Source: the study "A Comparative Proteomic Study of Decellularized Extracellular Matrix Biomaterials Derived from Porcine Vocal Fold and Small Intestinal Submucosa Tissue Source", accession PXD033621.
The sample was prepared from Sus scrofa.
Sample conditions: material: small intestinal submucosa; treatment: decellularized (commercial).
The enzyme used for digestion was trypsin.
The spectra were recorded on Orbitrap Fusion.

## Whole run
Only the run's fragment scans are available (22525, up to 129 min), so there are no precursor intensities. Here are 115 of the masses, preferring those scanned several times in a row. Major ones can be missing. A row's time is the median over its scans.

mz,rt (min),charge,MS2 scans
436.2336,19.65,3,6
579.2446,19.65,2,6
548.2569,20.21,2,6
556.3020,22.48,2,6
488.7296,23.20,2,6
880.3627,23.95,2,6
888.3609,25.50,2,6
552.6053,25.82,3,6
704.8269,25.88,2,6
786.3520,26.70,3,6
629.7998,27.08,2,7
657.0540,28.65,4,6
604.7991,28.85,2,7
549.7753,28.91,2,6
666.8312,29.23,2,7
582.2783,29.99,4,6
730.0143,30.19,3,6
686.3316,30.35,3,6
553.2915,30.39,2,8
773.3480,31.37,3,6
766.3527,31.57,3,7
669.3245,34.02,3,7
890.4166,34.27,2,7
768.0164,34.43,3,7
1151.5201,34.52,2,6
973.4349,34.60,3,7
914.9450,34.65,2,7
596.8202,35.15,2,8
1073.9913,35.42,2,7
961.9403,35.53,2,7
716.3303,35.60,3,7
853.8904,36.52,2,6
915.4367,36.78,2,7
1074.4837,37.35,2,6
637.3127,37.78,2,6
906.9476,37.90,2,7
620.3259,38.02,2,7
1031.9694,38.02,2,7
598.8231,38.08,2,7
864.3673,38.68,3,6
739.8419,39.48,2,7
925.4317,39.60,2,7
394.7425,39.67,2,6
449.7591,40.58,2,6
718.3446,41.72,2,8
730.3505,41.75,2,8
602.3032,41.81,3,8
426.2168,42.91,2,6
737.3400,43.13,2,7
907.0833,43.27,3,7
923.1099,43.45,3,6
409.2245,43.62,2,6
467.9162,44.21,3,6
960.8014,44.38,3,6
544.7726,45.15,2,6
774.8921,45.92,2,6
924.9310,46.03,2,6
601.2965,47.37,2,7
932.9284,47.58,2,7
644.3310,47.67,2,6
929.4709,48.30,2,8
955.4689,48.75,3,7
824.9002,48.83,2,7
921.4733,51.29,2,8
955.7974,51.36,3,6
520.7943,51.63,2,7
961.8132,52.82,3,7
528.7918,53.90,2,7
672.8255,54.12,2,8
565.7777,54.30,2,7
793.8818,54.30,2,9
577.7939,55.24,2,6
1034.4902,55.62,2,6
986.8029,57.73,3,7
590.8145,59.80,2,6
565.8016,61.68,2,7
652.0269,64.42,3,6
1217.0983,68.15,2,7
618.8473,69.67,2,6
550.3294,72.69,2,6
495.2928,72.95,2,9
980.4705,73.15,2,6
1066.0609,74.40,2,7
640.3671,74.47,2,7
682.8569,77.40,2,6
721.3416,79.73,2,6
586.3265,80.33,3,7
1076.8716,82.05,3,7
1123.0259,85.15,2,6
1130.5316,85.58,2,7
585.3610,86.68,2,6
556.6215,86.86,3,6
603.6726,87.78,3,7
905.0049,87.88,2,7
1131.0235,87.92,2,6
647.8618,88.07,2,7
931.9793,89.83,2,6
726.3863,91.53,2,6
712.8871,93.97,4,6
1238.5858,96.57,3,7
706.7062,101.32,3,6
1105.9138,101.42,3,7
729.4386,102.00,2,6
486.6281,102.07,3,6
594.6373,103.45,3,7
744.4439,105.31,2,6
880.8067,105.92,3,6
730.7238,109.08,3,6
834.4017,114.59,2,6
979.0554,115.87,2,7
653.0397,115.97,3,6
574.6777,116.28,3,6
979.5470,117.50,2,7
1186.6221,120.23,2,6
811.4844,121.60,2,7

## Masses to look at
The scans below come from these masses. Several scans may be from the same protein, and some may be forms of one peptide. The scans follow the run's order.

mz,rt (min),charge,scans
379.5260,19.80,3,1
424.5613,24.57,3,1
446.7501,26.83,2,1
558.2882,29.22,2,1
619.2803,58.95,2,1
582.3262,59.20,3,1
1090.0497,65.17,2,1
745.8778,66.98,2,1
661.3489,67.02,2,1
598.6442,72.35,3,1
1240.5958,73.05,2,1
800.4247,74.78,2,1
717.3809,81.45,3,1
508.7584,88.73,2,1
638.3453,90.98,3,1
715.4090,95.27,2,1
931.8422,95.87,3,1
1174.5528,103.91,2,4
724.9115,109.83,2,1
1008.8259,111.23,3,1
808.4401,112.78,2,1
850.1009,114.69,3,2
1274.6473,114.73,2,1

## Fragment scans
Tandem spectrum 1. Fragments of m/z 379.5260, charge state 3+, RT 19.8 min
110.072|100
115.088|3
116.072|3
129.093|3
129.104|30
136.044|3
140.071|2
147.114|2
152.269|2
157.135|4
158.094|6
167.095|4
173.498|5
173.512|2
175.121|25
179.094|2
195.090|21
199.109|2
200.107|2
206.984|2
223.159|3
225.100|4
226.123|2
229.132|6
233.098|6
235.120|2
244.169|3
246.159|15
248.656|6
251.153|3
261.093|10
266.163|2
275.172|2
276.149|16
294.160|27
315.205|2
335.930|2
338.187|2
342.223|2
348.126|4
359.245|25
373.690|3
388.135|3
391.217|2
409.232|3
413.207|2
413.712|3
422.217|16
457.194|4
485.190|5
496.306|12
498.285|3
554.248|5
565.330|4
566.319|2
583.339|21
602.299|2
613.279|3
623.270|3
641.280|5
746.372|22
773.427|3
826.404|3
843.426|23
Possible peptides:
- HGVPM[+31.9898]SHIAR | 0.90
From: Low molecular weight phosphotyrosine protein phosphatase (ACP1, A0A8D1TEC2)
Ions assigned: imm(H) (110.072); y1-NH3 (158.094); a2 (167.095); y1 (175.121); b2 (195.090); int. HI-CO (223.159); int. SH (225.100); y2-NH3 (229.132); int. PM[+31.9898]-CO (233.098); y2 (246.159); y4++ (248.656); int. HI (251.153); int. PM[+31.9898] (261.093); a3 (266.163); b3-H2O (276.149); b3 (294.160); int. SHI (338.187); int. PM[+31.9898]S (348.126); y3 (359.245); y6++ (373.690); int. M[+31.9898]SH (388.135); b4 (391.217); y7-H2O++ (413.207); y7++ (422.217); int. PM[+31.9898]SH (485.190); y4 (496.306); b5 (554.248); y5-H2O (565.330); y5 (583.339); b6-H2O (623.270); b6 (641.280); y6 (746.372); y7-NH3 (826.404); y7 (843.426)

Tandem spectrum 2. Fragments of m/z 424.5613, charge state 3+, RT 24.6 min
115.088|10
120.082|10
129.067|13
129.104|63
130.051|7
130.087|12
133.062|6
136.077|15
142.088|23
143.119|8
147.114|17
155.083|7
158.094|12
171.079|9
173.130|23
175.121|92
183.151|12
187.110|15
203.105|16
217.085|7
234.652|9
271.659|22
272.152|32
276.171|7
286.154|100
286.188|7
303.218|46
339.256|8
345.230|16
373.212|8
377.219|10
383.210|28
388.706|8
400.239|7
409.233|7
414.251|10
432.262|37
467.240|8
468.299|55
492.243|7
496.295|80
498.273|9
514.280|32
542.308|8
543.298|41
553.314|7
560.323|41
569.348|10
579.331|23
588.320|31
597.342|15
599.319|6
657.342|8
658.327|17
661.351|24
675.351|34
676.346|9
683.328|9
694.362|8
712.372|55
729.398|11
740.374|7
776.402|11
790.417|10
Possible peptides:
- [+42.0106]-SRPLTDQEKR | 0.99
From: Alpha-1,4 glucan phosphorylase (A0A8D0SYG6)
Ions assigned: b1 (130.051); y1-NH3 (158.094); y1 (175.121); int. TD (217.085); y4-H2O++ (271.659); y4-NH3++ (272.152); b2 (286.154); y2-NH3 (286.188); y2 (303.218); b3 (383.210); y6++ (388.706); y3-H2O (414.251); y3 (432.262); a4 (468.299); b4 (496.295); y4-H2O (542.308); y4-NH3 (543.298); y4 (560.323); a5 (569.348); b5-H2O (579.331); b5 (597.342); y5-H2O (657.342); y5-NH3 (658.327); y5 (675.351); b6-H2O (694.362); b6 (712.372); y6 (776.402)

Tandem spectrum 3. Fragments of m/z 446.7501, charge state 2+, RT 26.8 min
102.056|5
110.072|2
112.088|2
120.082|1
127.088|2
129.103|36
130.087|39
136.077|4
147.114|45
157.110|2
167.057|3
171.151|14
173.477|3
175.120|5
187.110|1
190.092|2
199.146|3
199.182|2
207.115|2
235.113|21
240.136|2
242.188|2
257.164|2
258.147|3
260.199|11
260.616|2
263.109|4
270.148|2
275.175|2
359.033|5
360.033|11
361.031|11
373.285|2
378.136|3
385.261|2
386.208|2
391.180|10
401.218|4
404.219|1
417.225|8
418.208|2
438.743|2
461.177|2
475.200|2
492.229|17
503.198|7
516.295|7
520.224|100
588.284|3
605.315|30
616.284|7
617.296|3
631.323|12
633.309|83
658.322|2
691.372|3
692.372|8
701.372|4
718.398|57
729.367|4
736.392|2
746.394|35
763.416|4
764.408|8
Possible peptides:
- RAM[+31.9898]ELLK | 0.85
From: 60S ribosomal protein L36 (RPL36, A0A4X1VRZ2)
Ions assigned: imm(E) (102.056); imm(R-NH3) (112.088); y1-H2O (129.103); y1-NH3 (130.087); y1 (147.114); y2-H2O (242.188); y2 (260.199); b4++ (260.616); y3 (373.285); b3 (391.180); a4 (492.229); b4-NH3 (503.198); b4 (520.224); a5 (605.315); b5-NH3 (616.284); b5 (633.309); a6 (718.398); b6-NH3 (729.367); y6 (736.392); b6 (746.394)

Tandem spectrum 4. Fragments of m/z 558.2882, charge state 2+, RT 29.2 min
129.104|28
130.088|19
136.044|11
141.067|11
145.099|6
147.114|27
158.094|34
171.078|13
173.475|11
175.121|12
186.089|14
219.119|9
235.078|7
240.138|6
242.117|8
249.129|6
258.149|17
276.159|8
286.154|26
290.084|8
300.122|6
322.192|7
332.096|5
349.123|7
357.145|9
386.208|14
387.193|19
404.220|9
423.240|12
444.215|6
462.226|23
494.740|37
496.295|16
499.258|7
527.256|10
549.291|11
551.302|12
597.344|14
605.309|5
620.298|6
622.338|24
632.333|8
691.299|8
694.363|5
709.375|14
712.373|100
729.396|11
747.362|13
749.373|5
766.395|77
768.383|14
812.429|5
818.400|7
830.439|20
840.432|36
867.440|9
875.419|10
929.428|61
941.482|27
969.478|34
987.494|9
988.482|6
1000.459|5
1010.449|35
Compared with scan 2, the neutral mass is about 156.10 Da lighter. Recurring here: scan 2's b2, b4, b5 and b6. Moved by the same mass: that scan's y2 to 147.114 (y1 here), y3 to 276.159 (y2 here), y4 to 404.220 (y3 here), y6 to 620.298 (y5 here).
Possible peptides:
- [+42.0106]-SRPLTDQEK | 0.99
From: Alpha-1,4 glucan phosphorylase (A0A8D0SYG6)
Ions assigned: y1-H2O (129.104); y1-NH3 (130.088); y1 (147.114); b4-NH3++ (240.138); y2-H2O (258.149); y2 (276.159); b2 (286.154); y3-H2O (386.208); y3-NH3 (387.193); y3 (404.220); b4 (496.295); p-H2O++ (549.291); b5 (597.344); y5 (620.298); b6-H2O (694.363); b6 (712.373); y7-H2O (812.429); y7 (830.439); b7 (840.432); a8 (941.482); b8 (969.478)

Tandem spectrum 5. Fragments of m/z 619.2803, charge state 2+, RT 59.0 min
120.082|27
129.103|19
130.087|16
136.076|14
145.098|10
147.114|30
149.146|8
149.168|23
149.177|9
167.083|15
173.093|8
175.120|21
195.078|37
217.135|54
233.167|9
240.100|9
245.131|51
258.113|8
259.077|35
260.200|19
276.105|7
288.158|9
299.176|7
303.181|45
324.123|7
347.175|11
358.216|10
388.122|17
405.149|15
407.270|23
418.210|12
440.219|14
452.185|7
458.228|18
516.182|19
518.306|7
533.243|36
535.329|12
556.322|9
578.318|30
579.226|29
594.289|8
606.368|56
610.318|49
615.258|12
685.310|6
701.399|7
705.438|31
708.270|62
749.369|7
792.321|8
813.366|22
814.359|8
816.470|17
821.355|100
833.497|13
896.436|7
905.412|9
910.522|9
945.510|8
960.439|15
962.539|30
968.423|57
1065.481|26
Possible peptides:
- ATPFIEC[+58.0055]S[+27.9949]GAR | 0.90
From: Collagen alpha-6(IV) chain isoform 3 (A0A480QW40)
Ions assigned: imm(F) (120.082); a2 (145.098); b2 (173.093); y1 (175.120); y3 (303.181); int. PFI (358.216); y4 (418.210); y9++ (533.243); y5 (579.226); y6 (708.270); y7 (821.355); y8 (968.423); y9 (1065.481)

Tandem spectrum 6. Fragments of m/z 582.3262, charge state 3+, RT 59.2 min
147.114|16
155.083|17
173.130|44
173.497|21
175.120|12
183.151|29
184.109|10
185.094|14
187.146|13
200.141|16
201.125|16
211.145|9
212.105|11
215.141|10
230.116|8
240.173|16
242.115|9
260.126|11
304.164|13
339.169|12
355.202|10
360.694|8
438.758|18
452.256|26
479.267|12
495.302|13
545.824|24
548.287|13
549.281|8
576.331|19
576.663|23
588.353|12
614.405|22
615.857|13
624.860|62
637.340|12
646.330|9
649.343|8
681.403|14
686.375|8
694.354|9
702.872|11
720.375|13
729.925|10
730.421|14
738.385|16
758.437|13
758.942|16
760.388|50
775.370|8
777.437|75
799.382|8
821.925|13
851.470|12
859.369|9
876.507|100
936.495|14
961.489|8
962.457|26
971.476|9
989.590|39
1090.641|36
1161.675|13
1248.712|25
Possible peptides:
- QTGPISATLVM[+31.9898]TRPIK | 0.90
From: Fibulin-5 (FBLN5, A0A8D1IY11)
Ions assigned: y1 (147.114); int. GP (155.083); int. IS-CO (173.130); int. PI-CO (183.151); int. TL-CO (187.146); int. IS (201.125); int. PI (211.145); b2-H2O (212.105); int. TL (215.141); b2 (230.116); int. SAT-H2O (242.115); int. SAT (260.126); int. GPIS (355.202); y7++ (438.758); b5-H2O (479.267); y8++ (495.302); y9++ (545.824); p-H2O+++ (576.331); p-H2O+++ isotope (576.663); y5 (614.405); y11-H2O++ (615.857); y11++ (624.860); b7-H2O (637.340); y12++ (681.403); y13++ (729.925); y13++ isotope (730.421); b8-H2O (738.385); y14++ (758.437); y14++ isotope (758.942); y6 (777.437); b9-H2O (851.470); y7 (876.507); y8 (989.590); y9 (1090.641); y10 (1161.675); y11 (1248.712)

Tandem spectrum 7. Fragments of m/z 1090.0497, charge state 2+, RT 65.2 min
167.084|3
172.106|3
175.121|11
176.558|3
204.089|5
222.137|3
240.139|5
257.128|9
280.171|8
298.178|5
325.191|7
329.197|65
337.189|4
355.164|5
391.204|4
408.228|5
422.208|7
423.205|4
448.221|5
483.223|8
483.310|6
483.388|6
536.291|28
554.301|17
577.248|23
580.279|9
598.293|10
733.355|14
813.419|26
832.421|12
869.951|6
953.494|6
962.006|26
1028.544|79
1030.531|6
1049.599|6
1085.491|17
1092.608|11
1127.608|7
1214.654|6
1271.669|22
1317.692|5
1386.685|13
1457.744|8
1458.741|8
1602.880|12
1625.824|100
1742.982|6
Possible peptides:
- GAQPSIPAADGSVPVVRPC[+47.9847]PGR | 0.90
From: Alpha-2-HS-glycoprotein (AHSG, P29700)
Ions assigned: y1 (175.121); int. PAA (240.139); b3 (257.128); int. PSI-H2O (280.171); int. PSI (298.178); y3 (329.197); int. PAAD (355.164); b5-H2O (423.205); b6-H2O (536.291); b6 (554.301); y5 (577.248); y6 (733.355); y16++ (813.419); y7 (832.421); y19-NH3++ (953.494); y19++ (962.006); y9 (1028.544); y10 (1127.608); y11 (1214.654); y12 (1271.669); y14 (1457.744); y14 isotope (1458.741); b17 (1602.880); y16 (1625.824)

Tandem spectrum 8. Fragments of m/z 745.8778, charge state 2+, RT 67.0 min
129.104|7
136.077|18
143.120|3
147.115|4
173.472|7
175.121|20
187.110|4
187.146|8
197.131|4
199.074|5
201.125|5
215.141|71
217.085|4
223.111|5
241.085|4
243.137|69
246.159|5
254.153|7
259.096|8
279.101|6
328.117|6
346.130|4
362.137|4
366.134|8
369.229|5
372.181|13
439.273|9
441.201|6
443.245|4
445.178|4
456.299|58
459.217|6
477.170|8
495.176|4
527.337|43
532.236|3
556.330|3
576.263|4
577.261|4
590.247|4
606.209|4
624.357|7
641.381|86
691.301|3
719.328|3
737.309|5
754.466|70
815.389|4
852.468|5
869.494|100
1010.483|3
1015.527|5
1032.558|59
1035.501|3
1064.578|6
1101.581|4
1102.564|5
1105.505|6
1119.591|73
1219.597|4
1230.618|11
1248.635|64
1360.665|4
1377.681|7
Possible peptides:
- LEESYDLNAPLAR | 0.99
From: Leukocyte elastase inhibitor (SERPINB1, P80229)
Ions assigned: imm(Y) (136.077); y1 (175.121); int. ES-H2O (199.074); a2 (215.141); int. ES (217.085); int. EE-H2O (241.085); b2 (243.137); y2 (246.159); int. EE (259.096); int. YD (279.101); int. EES-H2O (328.117); int. EES (346.130); int. SYD (366.134); b3 (372.181); y4-NH3 (439.273); b4-H2O (441.201); y4 (456.299); b4 (459.217); int. ESYD (495.176); y5 (527.337); y6-NH3 (624.357); y6 (641.381); b6 (737.309); y7 (754.466); y8-NH3 (852.468); y8 (869.494); y9-NH3 (1015.527); y9 (1032.558); y10-H2O (1101.581); y10-NH3 (1102.564); y10 (1119.591); y11-H2O (1230.618); y11 (1248.635); y12-NH3 (1360.665); y12 (1377.681)

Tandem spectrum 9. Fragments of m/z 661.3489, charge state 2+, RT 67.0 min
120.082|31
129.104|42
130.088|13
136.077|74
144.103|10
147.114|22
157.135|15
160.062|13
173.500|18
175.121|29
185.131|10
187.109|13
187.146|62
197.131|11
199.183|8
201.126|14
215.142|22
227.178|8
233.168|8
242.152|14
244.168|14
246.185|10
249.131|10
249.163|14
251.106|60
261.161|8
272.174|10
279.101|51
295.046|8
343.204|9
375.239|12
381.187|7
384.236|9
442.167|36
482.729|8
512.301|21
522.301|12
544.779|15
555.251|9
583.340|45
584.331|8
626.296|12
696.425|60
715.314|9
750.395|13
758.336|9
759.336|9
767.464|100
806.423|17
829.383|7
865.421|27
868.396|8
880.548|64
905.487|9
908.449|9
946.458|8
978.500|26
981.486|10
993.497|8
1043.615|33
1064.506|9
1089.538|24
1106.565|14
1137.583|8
Possible peptides:
- DYYLALAHTVR | 0.99
From: a variant or close relative of Alpha-1,4 glucan phosphorylase (A0A8D0SYG6)
Ions assigned: imm(Y) (136.077); int. LA-CO (157.135); y1 (175.121); int. LA (185.131); int. TV (201.126); a2 (251.106); b2 (279.101); y3 (375.239); y7++ (384.236); b3 (442.167); y4 (512.301); b4 (555.251); y5 (583.340); b5 (626.296); y6 (696.425); y7 (767.464); y8 (880.548); y9 (1043.615)
Apparently also in the isolation window: TLQLDNNFEVK [z=2] - y1 (147.114); b2 (215.142); y2 (246.185); b3 (343.204); y4 (522.301); y7 (865.421); y8 (978.500); y9 (1106.565)

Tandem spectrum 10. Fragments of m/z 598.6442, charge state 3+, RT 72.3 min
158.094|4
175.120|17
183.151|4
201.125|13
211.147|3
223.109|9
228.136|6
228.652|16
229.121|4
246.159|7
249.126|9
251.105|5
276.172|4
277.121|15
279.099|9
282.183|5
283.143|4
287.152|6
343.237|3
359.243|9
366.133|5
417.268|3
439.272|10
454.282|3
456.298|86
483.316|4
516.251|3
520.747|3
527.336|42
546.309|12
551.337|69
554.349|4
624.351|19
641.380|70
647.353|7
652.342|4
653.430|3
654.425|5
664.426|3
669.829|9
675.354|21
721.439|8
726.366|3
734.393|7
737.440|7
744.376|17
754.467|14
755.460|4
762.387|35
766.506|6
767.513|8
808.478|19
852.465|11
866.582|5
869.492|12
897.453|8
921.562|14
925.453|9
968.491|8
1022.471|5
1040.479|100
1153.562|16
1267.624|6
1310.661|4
Relative to scan 8, this peptide measures about 303.17 Da heavier. The peaks in common include that scan's y1, y2, y4, y5, y6, y7 and y8. Shifted by that mass: scan 8's b2 to 546.309 (b4 here), b3 to 675.354 (b5 here), b4 to 762.387 (b6 here), b6 to 1040.479 (b8 here).
Possible peptides:
- FRLEESYDLNAPLAR | 0.99
From: Leukocyte elastase inhibitor (SERPINB1, P80229)
Ions assigned: y1-NH3 (158.094); y1 (175.120); int. PL-CO (183.151); int. DL-CO (201.125); int. PL (211.147); int. SY-CO (223.109); int. LN (228.136); y4++ (228.652); int. DL (229.121); y2 (246.159); int. SY (251.105); int. YD (279.099); int. APL (282.183); int. NAP (283.143); b2-NH3 (287.152); y3 (359.243); int. SYD (366.133); b3 (417.268); y4-NH3 (439.272); y4 (456.298); b8++ (520.747); y5 (527.336); b4 (546.309); y6-NH3 (624.351); y6 (641.380); b11++ (669.829); b5 (675.354); a6 (734.393); y7-NH3 (737.440); b6-H2O (744.376); y7 (754.467); b6 (762.387); y8-NH3 (852.465); y8 (869.492); a7 (897.453); b7 (925.453); b8-H2O (1022.471); b8 (1040.479); b9 (1153.562)

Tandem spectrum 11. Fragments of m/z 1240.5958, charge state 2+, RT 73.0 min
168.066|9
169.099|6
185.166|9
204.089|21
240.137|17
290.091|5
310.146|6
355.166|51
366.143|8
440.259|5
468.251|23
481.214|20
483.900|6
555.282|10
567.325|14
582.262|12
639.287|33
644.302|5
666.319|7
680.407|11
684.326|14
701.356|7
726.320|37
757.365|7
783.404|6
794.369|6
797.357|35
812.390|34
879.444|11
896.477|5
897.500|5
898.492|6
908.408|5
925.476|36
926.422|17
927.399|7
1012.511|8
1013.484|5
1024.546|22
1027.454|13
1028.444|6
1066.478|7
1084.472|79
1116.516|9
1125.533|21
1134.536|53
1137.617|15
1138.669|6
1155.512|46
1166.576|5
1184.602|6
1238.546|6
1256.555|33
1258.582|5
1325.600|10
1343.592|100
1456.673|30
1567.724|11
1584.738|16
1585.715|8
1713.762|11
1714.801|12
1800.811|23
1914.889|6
Possible peptides:
- VIPAADLSEQISTAGTEASGTGNM[+31.9898]K | 0.90
From: Alpha-1,4 glucan phosphorylase (A0A8D0SYG6)
Ions assigned: int. PA (169.099); a2 (185.166); int. PAA (240.137); y2 (310.146); int. PAAD (355.166); int. PAADL (468.251); y4 (481.214); int. PAADLS (555.282); b6 (567.325); y5 (582.262); y6 (639.287); b7 (680.407); y7 (726.320); y8 (797.357); b9 (896.477); b10 (1024.546); y10 (1027.454); y11 (1084.472); y23-H2O++ (1125.533); y23++ (1134.536); b11 (1137.617); y12 (1155.512); y13-H2O (1238.546); y13 (1256.555); y14-H2O (1325.600); y14 (1343.592); y15 (1456.673); y16-NH3 (1567.724); y16 (1584.738); y17 (1713.762); y18 (1800.811)

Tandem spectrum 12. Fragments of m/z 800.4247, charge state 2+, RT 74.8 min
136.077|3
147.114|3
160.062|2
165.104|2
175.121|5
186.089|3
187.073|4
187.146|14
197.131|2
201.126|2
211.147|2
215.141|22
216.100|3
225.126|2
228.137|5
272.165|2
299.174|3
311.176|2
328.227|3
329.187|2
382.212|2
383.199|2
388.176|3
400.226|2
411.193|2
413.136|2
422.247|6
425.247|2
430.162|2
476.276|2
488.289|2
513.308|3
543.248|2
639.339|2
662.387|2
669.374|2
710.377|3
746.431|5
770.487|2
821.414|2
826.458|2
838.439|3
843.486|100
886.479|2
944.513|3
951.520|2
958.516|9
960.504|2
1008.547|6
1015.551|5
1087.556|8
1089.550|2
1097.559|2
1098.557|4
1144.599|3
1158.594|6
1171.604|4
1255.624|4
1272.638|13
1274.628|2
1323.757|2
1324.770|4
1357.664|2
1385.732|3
Possible peptides:
- TLINAEDPP[+15.9949]M[+15.9949]IVVR | 0.70
From: Ras GTPase-activating-like protein IQGAP1 (ZNF774, A0A8D1QUC7), if the peptide is right
Ions assigned: y1 (175.121); int. NA (186.089); a2 (187.146); b2-H2O (197.131); b2 (215.141); int. IN (228.137); int. INA (299.174); b3 (328.227); y7++ (422.247); b4-NH3 (425.247); int. NAED (430.162); b5 (513.308); int. PP[+15.9949]M[+15.9949]IVV (669.374); y6 (746.431); y7-NH3 (826.458); y7 (843.486); y8 (958.516); y9 (1087.556); y10 (1158.594); y11 (1272.638); y12 (1385.732)

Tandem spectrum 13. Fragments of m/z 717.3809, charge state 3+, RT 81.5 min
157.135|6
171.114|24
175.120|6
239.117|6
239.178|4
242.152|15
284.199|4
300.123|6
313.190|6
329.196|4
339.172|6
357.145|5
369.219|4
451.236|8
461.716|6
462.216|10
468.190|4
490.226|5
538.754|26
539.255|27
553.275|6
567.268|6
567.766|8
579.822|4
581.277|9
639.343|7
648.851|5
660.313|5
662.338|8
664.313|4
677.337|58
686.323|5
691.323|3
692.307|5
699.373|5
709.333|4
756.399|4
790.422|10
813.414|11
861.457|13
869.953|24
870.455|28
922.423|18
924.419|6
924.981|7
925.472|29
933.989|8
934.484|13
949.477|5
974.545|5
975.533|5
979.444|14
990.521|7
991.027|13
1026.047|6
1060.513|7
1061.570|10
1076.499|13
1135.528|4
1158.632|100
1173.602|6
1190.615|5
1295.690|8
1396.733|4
Possible peptides:
- VAIQLNDTHPSLAIPELM[+31.9898]R | 0.90
From: Alpha-1,4 glucan phosphorylase (A0A8D0SYG6)
Ions assigned: b2 (171.114); y1 (175.120); int. TH (239.117); int. IQ (242.152); b3 (284.199); int. AIQ (313.190); y5++ (339.172); int. PSLA (369.219); y3 (451.236); int. NDTH (468.190); y10++ (579.822); y11-H2O++ (639.343); y5-NH3 (660.313); y5 (677.337); y13++ (756.399); y6 (790.422); y14++ (813.414); y7 (861.457); y15++ (869.953); y15++ isotope (870.455); y16-H2O++ (924.981); y16-NH3++ (925.472); y16++ (933.989); y16++ isotope (934.484); y8 (974.545); y17++ (990.521); y17++ isotope (991.027); y18++ (1026.047); y9 (1061.570); y10 (1158.632); y11 (1295.690); y12 (1396.733)

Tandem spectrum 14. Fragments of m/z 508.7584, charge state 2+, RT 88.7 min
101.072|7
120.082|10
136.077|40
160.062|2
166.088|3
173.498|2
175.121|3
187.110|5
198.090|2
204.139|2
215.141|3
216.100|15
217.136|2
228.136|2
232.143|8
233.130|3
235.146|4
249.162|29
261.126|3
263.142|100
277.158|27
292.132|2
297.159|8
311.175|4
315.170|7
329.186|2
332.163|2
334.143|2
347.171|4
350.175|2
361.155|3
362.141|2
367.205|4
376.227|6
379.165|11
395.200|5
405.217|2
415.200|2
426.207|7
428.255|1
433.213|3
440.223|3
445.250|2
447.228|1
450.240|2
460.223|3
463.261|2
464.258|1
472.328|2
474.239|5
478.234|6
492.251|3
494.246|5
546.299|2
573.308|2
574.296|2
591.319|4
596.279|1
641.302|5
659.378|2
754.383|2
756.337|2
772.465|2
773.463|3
Possible peptides:
- IYVSQYPF | 0.99
From: Fibulin-5 (FBLN5, A0A8D1IY11)
Ions assigned: imm(Q) (101.072); imm(F) (120.082); imm(Y) (136.077); y1 (166.088); int. VS (187.110); int. SQ-H2O (198.090); int. SQ (216.100); int. YP-CO (233.130); a2 (249.162); int. YP (261.126); y2 (263.142); b2 (277.158); int. QY (292.132); int. VSQ-H2O (297.159); int. VSQ (315.170); int. YVS-H2O (332.163); int. YVS (350.175); int. SQY-H2O (361.155); b3 (376.227); int. SQY (379.165); y3 (426.207); b4-H2O (445.250); b4 (463.261); int. YVSQ (478.234); b5-H2O (573.308); b5-NH3 (574.296); b5 (591.319); y5 (641.302); b6 (754.383)

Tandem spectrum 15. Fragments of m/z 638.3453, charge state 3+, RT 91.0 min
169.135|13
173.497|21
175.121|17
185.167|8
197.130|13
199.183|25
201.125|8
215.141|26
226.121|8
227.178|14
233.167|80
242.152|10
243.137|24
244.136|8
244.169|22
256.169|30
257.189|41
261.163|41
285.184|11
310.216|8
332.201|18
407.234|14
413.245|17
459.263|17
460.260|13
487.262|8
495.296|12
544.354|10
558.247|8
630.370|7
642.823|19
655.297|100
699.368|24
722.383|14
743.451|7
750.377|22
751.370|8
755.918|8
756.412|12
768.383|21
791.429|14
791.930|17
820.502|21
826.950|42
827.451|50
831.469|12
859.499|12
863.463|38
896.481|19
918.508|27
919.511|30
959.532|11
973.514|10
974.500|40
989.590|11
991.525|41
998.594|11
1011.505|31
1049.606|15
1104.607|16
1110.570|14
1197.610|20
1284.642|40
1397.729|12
Possible peptides:
- FLAAIISSVDKIP[+15.9949]YGM[+15.9949]R | 0.60
From: Ras GTPase-activating-like protein IQGAP1 (ZNF774, A0A8D1QUC7), if the peptide is right
Ions assigned: y1 (175.121); a2 (233.167); int. LAA (256.169); b2 (261.163); b3 (332.201); y11++ (642.823); y5 (655.297); y12++ (699.368); y13++ (755.918); y6 (768.383); y14++ (791.429); y14++ isotope (791.930); y15++ (826.950); y15++ isotope (827.451); y7 (896.481); y8 (1011.505); y9 (1110.570); y10 (1197.610); y11 (1284.642); y12 (1397.729)

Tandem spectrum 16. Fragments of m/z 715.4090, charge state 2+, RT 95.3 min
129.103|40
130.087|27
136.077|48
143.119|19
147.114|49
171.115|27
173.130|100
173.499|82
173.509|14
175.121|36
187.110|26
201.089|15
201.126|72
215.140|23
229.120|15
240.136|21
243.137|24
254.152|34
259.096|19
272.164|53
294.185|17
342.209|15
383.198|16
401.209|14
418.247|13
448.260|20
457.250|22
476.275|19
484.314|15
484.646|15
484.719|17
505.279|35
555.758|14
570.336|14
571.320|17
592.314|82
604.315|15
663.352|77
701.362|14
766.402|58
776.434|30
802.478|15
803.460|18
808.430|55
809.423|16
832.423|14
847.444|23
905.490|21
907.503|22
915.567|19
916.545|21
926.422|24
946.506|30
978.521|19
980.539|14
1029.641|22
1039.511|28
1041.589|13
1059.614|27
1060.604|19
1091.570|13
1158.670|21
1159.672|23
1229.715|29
Possible peptides:
- TVAVLVNYIYFK | 0.99
From: Serpin domain-containing protein (LOC100156325, A0A287BH21)
Ions assigned: y1-H2O (129.103); y1-NH3 (130.087); imm(Y) (136.077); y1 (147.114); a2 (173.130); b2 (201.126); b3-H2O (254.152); b3 (272.164); y2 (294.185); y3 (457.250); b5 (484.314); y4 (570.336); y9-NH3++ (571.320); y6 (847.444); y7 (946.506); y9 (1158.670); y9 isotope (1159.672); y10 (1229.715)

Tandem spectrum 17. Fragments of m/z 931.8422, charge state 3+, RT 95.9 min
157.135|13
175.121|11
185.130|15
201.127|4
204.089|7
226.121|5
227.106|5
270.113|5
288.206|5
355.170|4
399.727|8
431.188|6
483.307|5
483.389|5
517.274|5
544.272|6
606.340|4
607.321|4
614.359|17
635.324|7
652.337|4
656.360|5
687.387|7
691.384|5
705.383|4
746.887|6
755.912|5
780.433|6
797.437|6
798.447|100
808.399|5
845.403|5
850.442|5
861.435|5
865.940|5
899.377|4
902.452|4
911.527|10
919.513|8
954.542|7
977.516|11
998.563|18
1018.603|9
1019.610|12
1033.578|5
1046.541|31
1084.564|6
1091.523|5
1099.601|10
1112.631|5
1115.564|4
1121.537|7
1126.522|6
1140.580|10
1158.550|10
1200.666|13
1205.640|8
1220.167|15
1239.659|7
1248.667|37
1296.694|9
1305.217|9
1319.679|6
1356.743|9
Possible peptides:
- ALLGP[+15.9949]M[+15.9949]LLDRPLDGVTTSLPSPEQLK | 0.70
From: Phosphoinositide phospholipase C (PLCD1, A0A8D0VYB7), if the peptide is right
Ions assigned: a2 (157.135); b2 (185.130); int. VT (201.127); int. PE (227.106); y7++ (399.727); y5 (614.359); int. PSPEQL (652.337); y7-H2O (780.433); b15++ (797.437); y7 (798.447); y8 (911.527); y17++ (919.513); y9 (998.563); y19++ (1033.578); y10 (1099.601); b10 (1112.631); y11 (1200.666); y22++ (1220.167); y23-H2O++ (1239.659); y23++ (1248.667); y24-NH3++ (1296.694); y24++ (1305.217); y13 (1356.743)

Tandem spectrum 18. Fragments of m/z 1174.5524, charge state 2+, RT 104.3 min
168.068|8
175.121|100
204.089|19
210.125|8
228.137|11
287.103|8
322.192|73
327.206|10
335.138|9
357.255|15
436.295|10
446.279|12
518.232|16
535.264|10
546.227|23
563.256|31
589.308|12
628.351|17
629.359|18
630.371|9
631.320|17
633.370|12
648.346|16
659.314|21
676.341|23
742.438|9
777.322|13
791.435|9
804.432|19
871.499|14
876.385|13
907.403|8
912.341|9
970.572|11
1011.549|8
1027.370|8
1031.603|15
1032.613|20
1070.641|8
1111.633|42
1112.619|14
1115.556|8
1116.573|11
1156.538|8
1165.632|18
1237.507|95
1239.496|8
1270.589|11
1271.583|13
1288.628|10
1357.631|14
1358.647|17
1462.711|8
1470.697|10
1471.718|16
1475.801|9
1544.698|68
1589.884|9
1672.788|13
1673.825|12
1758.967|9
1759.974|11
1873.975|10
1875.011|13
Possible peptides: no peptide assigned

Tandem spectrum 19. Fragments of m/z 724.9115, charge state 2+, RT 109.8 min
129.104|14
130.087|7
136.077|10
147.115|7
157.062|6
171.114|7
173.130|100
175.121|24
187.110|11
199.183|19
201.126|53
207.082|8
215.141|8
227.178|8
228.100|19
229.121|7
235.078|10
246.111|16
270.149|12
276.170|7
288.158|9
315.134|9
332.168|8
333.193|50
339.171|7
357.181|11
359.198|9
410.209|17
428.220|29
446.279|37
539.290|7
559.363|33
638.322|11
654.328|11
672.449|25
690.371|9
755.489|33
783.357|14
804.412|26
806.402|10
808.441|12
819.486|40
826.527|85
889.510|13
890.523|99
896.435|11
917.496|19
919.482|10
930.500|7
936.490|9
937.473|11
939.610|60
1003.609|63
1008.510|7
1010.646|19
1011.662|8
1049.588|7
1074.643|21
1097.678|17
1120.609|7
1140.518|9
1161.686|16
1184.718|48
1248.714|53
Possible peptides:
- SISSALAM[+15.9949]ILLGTR | 0.99
From: Leukocyte elastase inhibitor (SERPINB1, P80229)
Ions assigned: int. LG (171.114); a2 (173.130); y1 (175.121); int. IL-CO (199.183); b2 (201.126); int. IL (227.178); int. SSA-H2O (228.100); int. SSA (246.111); b3-H2O (270.149); y2 (276.170); b3 (288.158); int. LAM[+15.9949] (332.168); y3 (333.193); b4-H2O (357.181); int. ISSA (359.198); b5-H2O (428.220); y4 (446.279); y5 (559.363); y6 (672.449); y7-CH4SO (755.489); y7 (819.486); y8-CH4SO (826.527); y8 (890.523); y9-CH4SO (939.610); y9 (1003.609); y10-CH4SO (1010.646); y10 (1074.643); y11-CH4SO (1097.678); y11 (1161.686); y12-CH4SO (1184.718); y12 (1248.714)

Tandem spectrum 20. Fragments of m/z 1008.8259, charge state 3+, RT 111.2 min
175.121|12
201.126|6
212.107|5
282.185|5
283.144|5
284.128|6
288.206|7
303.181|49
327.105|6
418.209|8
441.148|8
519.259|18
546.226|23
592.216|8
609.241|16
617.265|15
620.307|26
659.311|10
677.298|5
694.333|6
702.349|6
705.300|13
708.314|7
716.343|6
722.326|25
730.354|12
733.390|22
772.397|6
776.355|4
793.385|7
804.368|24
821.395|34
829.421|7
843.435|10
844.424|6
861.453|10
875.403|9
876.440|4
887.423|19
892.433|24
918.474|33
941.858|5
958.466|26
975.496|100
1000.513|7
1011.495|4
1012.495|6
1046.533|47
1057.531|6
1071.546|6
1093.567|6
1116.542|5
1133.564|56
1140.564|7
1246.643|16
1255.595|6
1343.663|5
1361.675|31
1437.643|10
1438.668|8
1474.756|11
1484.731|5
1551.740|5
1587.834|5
Possible peptides:
- YM[+31.9898]NPAIVAPDAFDIIDLSAGGQLTTDQR | 0.85
From: Ras GTPase-activating-like protein IQGAP1 (ZNF774, A0A8D1QUC7)
Ions assigned: y1 (175.121); int. LS (201.126); int. NP (212.107); int. PAI (282.185); int. NPA (283.144); int. APD (284.128); y2 (303.181); b2 (327.105); y3 (418.209); b3 (441.148); y4 (519.259); int. PDAFD (546.226); b5-NH3 (592.216); b5 (609.241); y5 (620.307); int. PDAFDI (659.311); a6 (694.333); b6-NH3 (705.300); b6 (722.326); y6 (733.390); b7-NH3 (804.368); b7 (821.395); y7-H2O (843.435); y7-NH3 (844.424); y7 (861.453); b8-NH3 (875.403); b8 (892.433); y8 (918.474); y9-NH3 (958.466); y9 (975.496); y10 (1046.533); y11-NH3 (1116.542); y11 (1133.564); y12 (1246.643); y13-H2O (1343.663); y13 (1361.675); b13 (1437.643); y14 (1474.756)

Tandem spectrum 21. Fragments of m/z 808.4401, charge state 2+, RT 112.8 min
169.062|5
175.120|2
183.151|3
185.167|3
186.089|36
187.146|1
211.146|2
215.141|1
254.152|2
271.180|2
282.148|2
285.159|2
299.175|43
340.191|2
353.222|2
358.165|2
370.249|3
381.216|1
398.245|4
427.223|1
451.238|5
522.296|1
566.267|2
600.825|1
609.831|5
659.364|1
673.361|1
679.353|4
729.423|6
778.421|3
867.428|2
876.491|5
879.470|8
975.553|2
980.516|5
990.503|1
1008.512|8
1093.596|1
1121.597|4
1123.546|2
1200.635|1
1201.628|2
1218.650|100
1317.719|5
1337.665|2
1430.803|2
Possible peptides:
- GQLVPLETVLDM[+31.9898]LR | 0.90
From: Adenylate kinase isoenzyme 1 (AK1, P00571)
Ions assigned: b2-NH3 (169.062); y1 (175.120); int. PL-CO (183.151); b2 (186.089); int. PL (211.146); a3 (271.180); b3-NH3 (282.148); b3 (299.175); int. PLE (340.191); a4 (370.249); b4-NH3 (381.216); b4 (398.245); y3 (451.238); y4 (566.267); y10-H2O++ (600.825); y10++ (609.831); y11++ (659.364); y5 (679.353); y6 (778.421); y7 (879.470); y8-H2O (990.503); y8 (1008.512); y9 (1121.597); y10-H2O (1200.635); y10-NH3 (1201.628); y10 (1218.650); y11 (1317.719); y12 (1430.803)

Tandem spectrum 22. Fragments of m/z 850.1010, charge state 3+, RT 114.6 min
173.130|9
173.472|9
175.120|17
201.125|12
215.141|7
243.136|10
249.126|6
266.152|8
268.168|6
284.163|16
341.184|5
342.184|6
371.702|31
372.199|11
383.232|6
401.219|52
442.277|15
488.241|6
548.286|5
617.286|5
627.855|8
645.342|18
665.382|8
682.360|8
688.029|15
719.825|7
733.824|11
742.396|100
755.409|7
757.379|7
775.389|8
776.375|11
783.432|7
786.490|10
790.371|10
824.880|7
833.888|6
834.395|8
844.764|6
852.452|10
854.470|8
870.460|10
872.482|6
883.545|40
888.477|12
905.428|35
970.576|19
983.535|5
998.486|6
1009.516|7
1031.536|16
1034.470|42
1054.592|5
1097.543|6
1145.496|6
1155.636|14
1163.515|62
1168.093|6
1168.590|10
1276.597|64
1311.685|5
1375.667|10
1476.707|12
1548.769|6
Possible peptides:
- LSTVASTDILATVLEEM[+31.9898]PPFPER | 0.90
From: a variant or close relative of AP-2 complex subunit alpha (A0A480T870)
Ions assigned: a2 (173.130); y1 (175.120); b2 (201.125); int. LE-CO (215.141); int. LE (243.136); b3-H2O (284.163); int. PPF (342.184); y6++ (371.702); b4-H2O (383.232); y3 (401.219); y4 (548.286); y5 (645.342); y6 (742.396); b8-H2O (757.379); b8 (775.389); b9-H2O (870.460); b9 (888.477); y7 (905.428); y8 (1034.470); b11-H2O (1054.592); y9-H2O (1145.496); b12-H2O (1155.636); y9 (1163.515); y10 (1276.597); y11 (1375.667); y12 (1476.707)

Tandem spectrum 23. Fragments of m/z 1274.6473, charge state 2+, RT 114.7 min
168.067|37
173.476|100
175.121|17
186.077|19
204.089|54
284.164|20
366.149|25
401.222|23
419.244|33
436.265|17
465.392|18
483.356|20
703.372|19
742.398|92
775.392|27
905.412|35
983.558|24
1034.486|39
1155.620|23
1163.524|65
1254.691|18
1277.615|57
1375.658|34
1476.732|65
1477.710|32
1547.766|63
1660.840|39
Possible peptides:
- LSTVASTDILATVLEEM[+31.9898]PPFPER | 0.40
From: a variant or close relative of AP-2 complex subunit alpha (A0A480T870), if the peptide is right
Ions assigned: y1 (175.121); b3-H2O (284.164); y3 (401.222); y6 (742.398); b8 (775.392); y7 (905.412); b10-H2O (983.558); y8 (1034.486); b12-H2O (1155.620); y9 (1163.524); b13-H2O (1254.691); y11 (1375.658); y12 (1476.732); y13 (1547.766); y14 (1660.840)

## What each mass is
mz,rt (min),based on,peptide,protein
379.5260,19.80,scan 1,HGVPM[+31.9898]SHIAR,ACP1
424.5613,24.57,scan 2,[+42.0106]-SRPLTDQEKR,"Alpha-1,4 glucan phosphorylase (A0A8D0SYG6)"
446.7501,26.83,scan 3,RAM[+31.9898]ELLK,RPL36
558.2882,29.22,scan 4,[+42.0106]-SRPLTDQEK,"Alpha-1,4 glucan phosphorylase (A0A8D0SYG6)"
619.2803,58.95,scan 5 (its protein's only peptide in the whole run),ATPFIEC[+58.0055]S[+27.9949]GAR,Collagen alpha-6(IV) chain isoform 3 (A0A480QW40) (rests on one peptide)
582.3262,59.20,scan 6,QTGPISATLVM[+31.9898]TRPIK,FBLN5
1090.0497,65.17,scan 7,GAQPSIPAADGSVPVVRPC[+47.9847]PGR,AHSG
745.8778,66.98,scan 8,LEESYDLNAPLAR,SERPINB1
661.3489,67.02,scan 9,DYYLALAHTVR,"a variant or close relative of Alpha-1,4 glucan phosphorylase (A0A8D0SYG6)"
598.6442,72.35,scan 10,FRLEESYDLNAPLAR,SERPINB1
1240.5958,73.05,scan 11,VIPAADLSEQISTAGTEASGTGNM[+31.9898]K,"Alpha-1,4 glucan phosphorylase (A0A8D0SYG6)"
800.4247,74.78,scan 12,TLINAEDPP[+15.9949]M[+15.9949]IVVR (uncertain),"ZNF774, if the peptide is right"
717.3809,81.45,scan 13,VAIQLNDTHPSLAIPELM[+31.9898]R,"Alpha-1,4 glucan phosphorylase (A0A8D0SYG6)"
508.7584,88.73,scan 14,IYVSQYPF,FBLN5
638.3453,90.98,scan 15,FLAAIISSVDKIP[+15.9949]YGM[+15.9949]R (uncertain),"ZNF774, if the peptide is right"
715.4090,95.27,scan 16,TVAVLVNYIYFK,Serpin domain-containing protein (A0A287BH21)
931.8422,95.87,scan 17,ALLGP[+15.9949]M[+15.9949]LLDRPLDGVTTSLPSPEQLK (uncertain),"PLCD1, if the peptide is right"
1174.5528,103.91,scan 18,unknown,-
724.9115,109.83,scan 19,SISSALAM[+15.9949]ILLGTR,SERPINB1
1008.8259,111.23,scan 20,YM[+31.9898]NPAIVAPDAFDIIDLSAGGQLTTDQR,ZNF774
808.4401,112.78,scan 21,GQLVPLETVLDM[+31.9898]LR,AK1
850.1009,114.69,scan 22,LSTVASTDILATVLEEM[+31.9898]PPFPER,a variant or close relative of AP-2 complex subunit alpha (A0A480T870)
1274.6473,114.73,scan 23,LSTVASTDILATVLEEM[+31.9898]PPFPER (only a guess),"a variant or close relative of AP-2 complex subunit alpha (A0A480T870), if the peptide is right"

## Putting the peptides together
- Scans 2, 4, 9, 11 and 13: 5 peptides of Alpha-1,4 glucan phosphorylase (A0A8D0SYG6) or of its close relatives.
- Scans 6 and 14: 2 peptides of Fibulin-5 (FBLN5, A0A8D1IY11). These scans cover residues 411-426 and 456-463 of its 463 residues.
- Scans 8, 10 and 19: 3 peptides of Leukocyte elastase inhibitor (SERPINB1, P80229). These scans cover residues 34-47 and 276-290 of its 378 residues.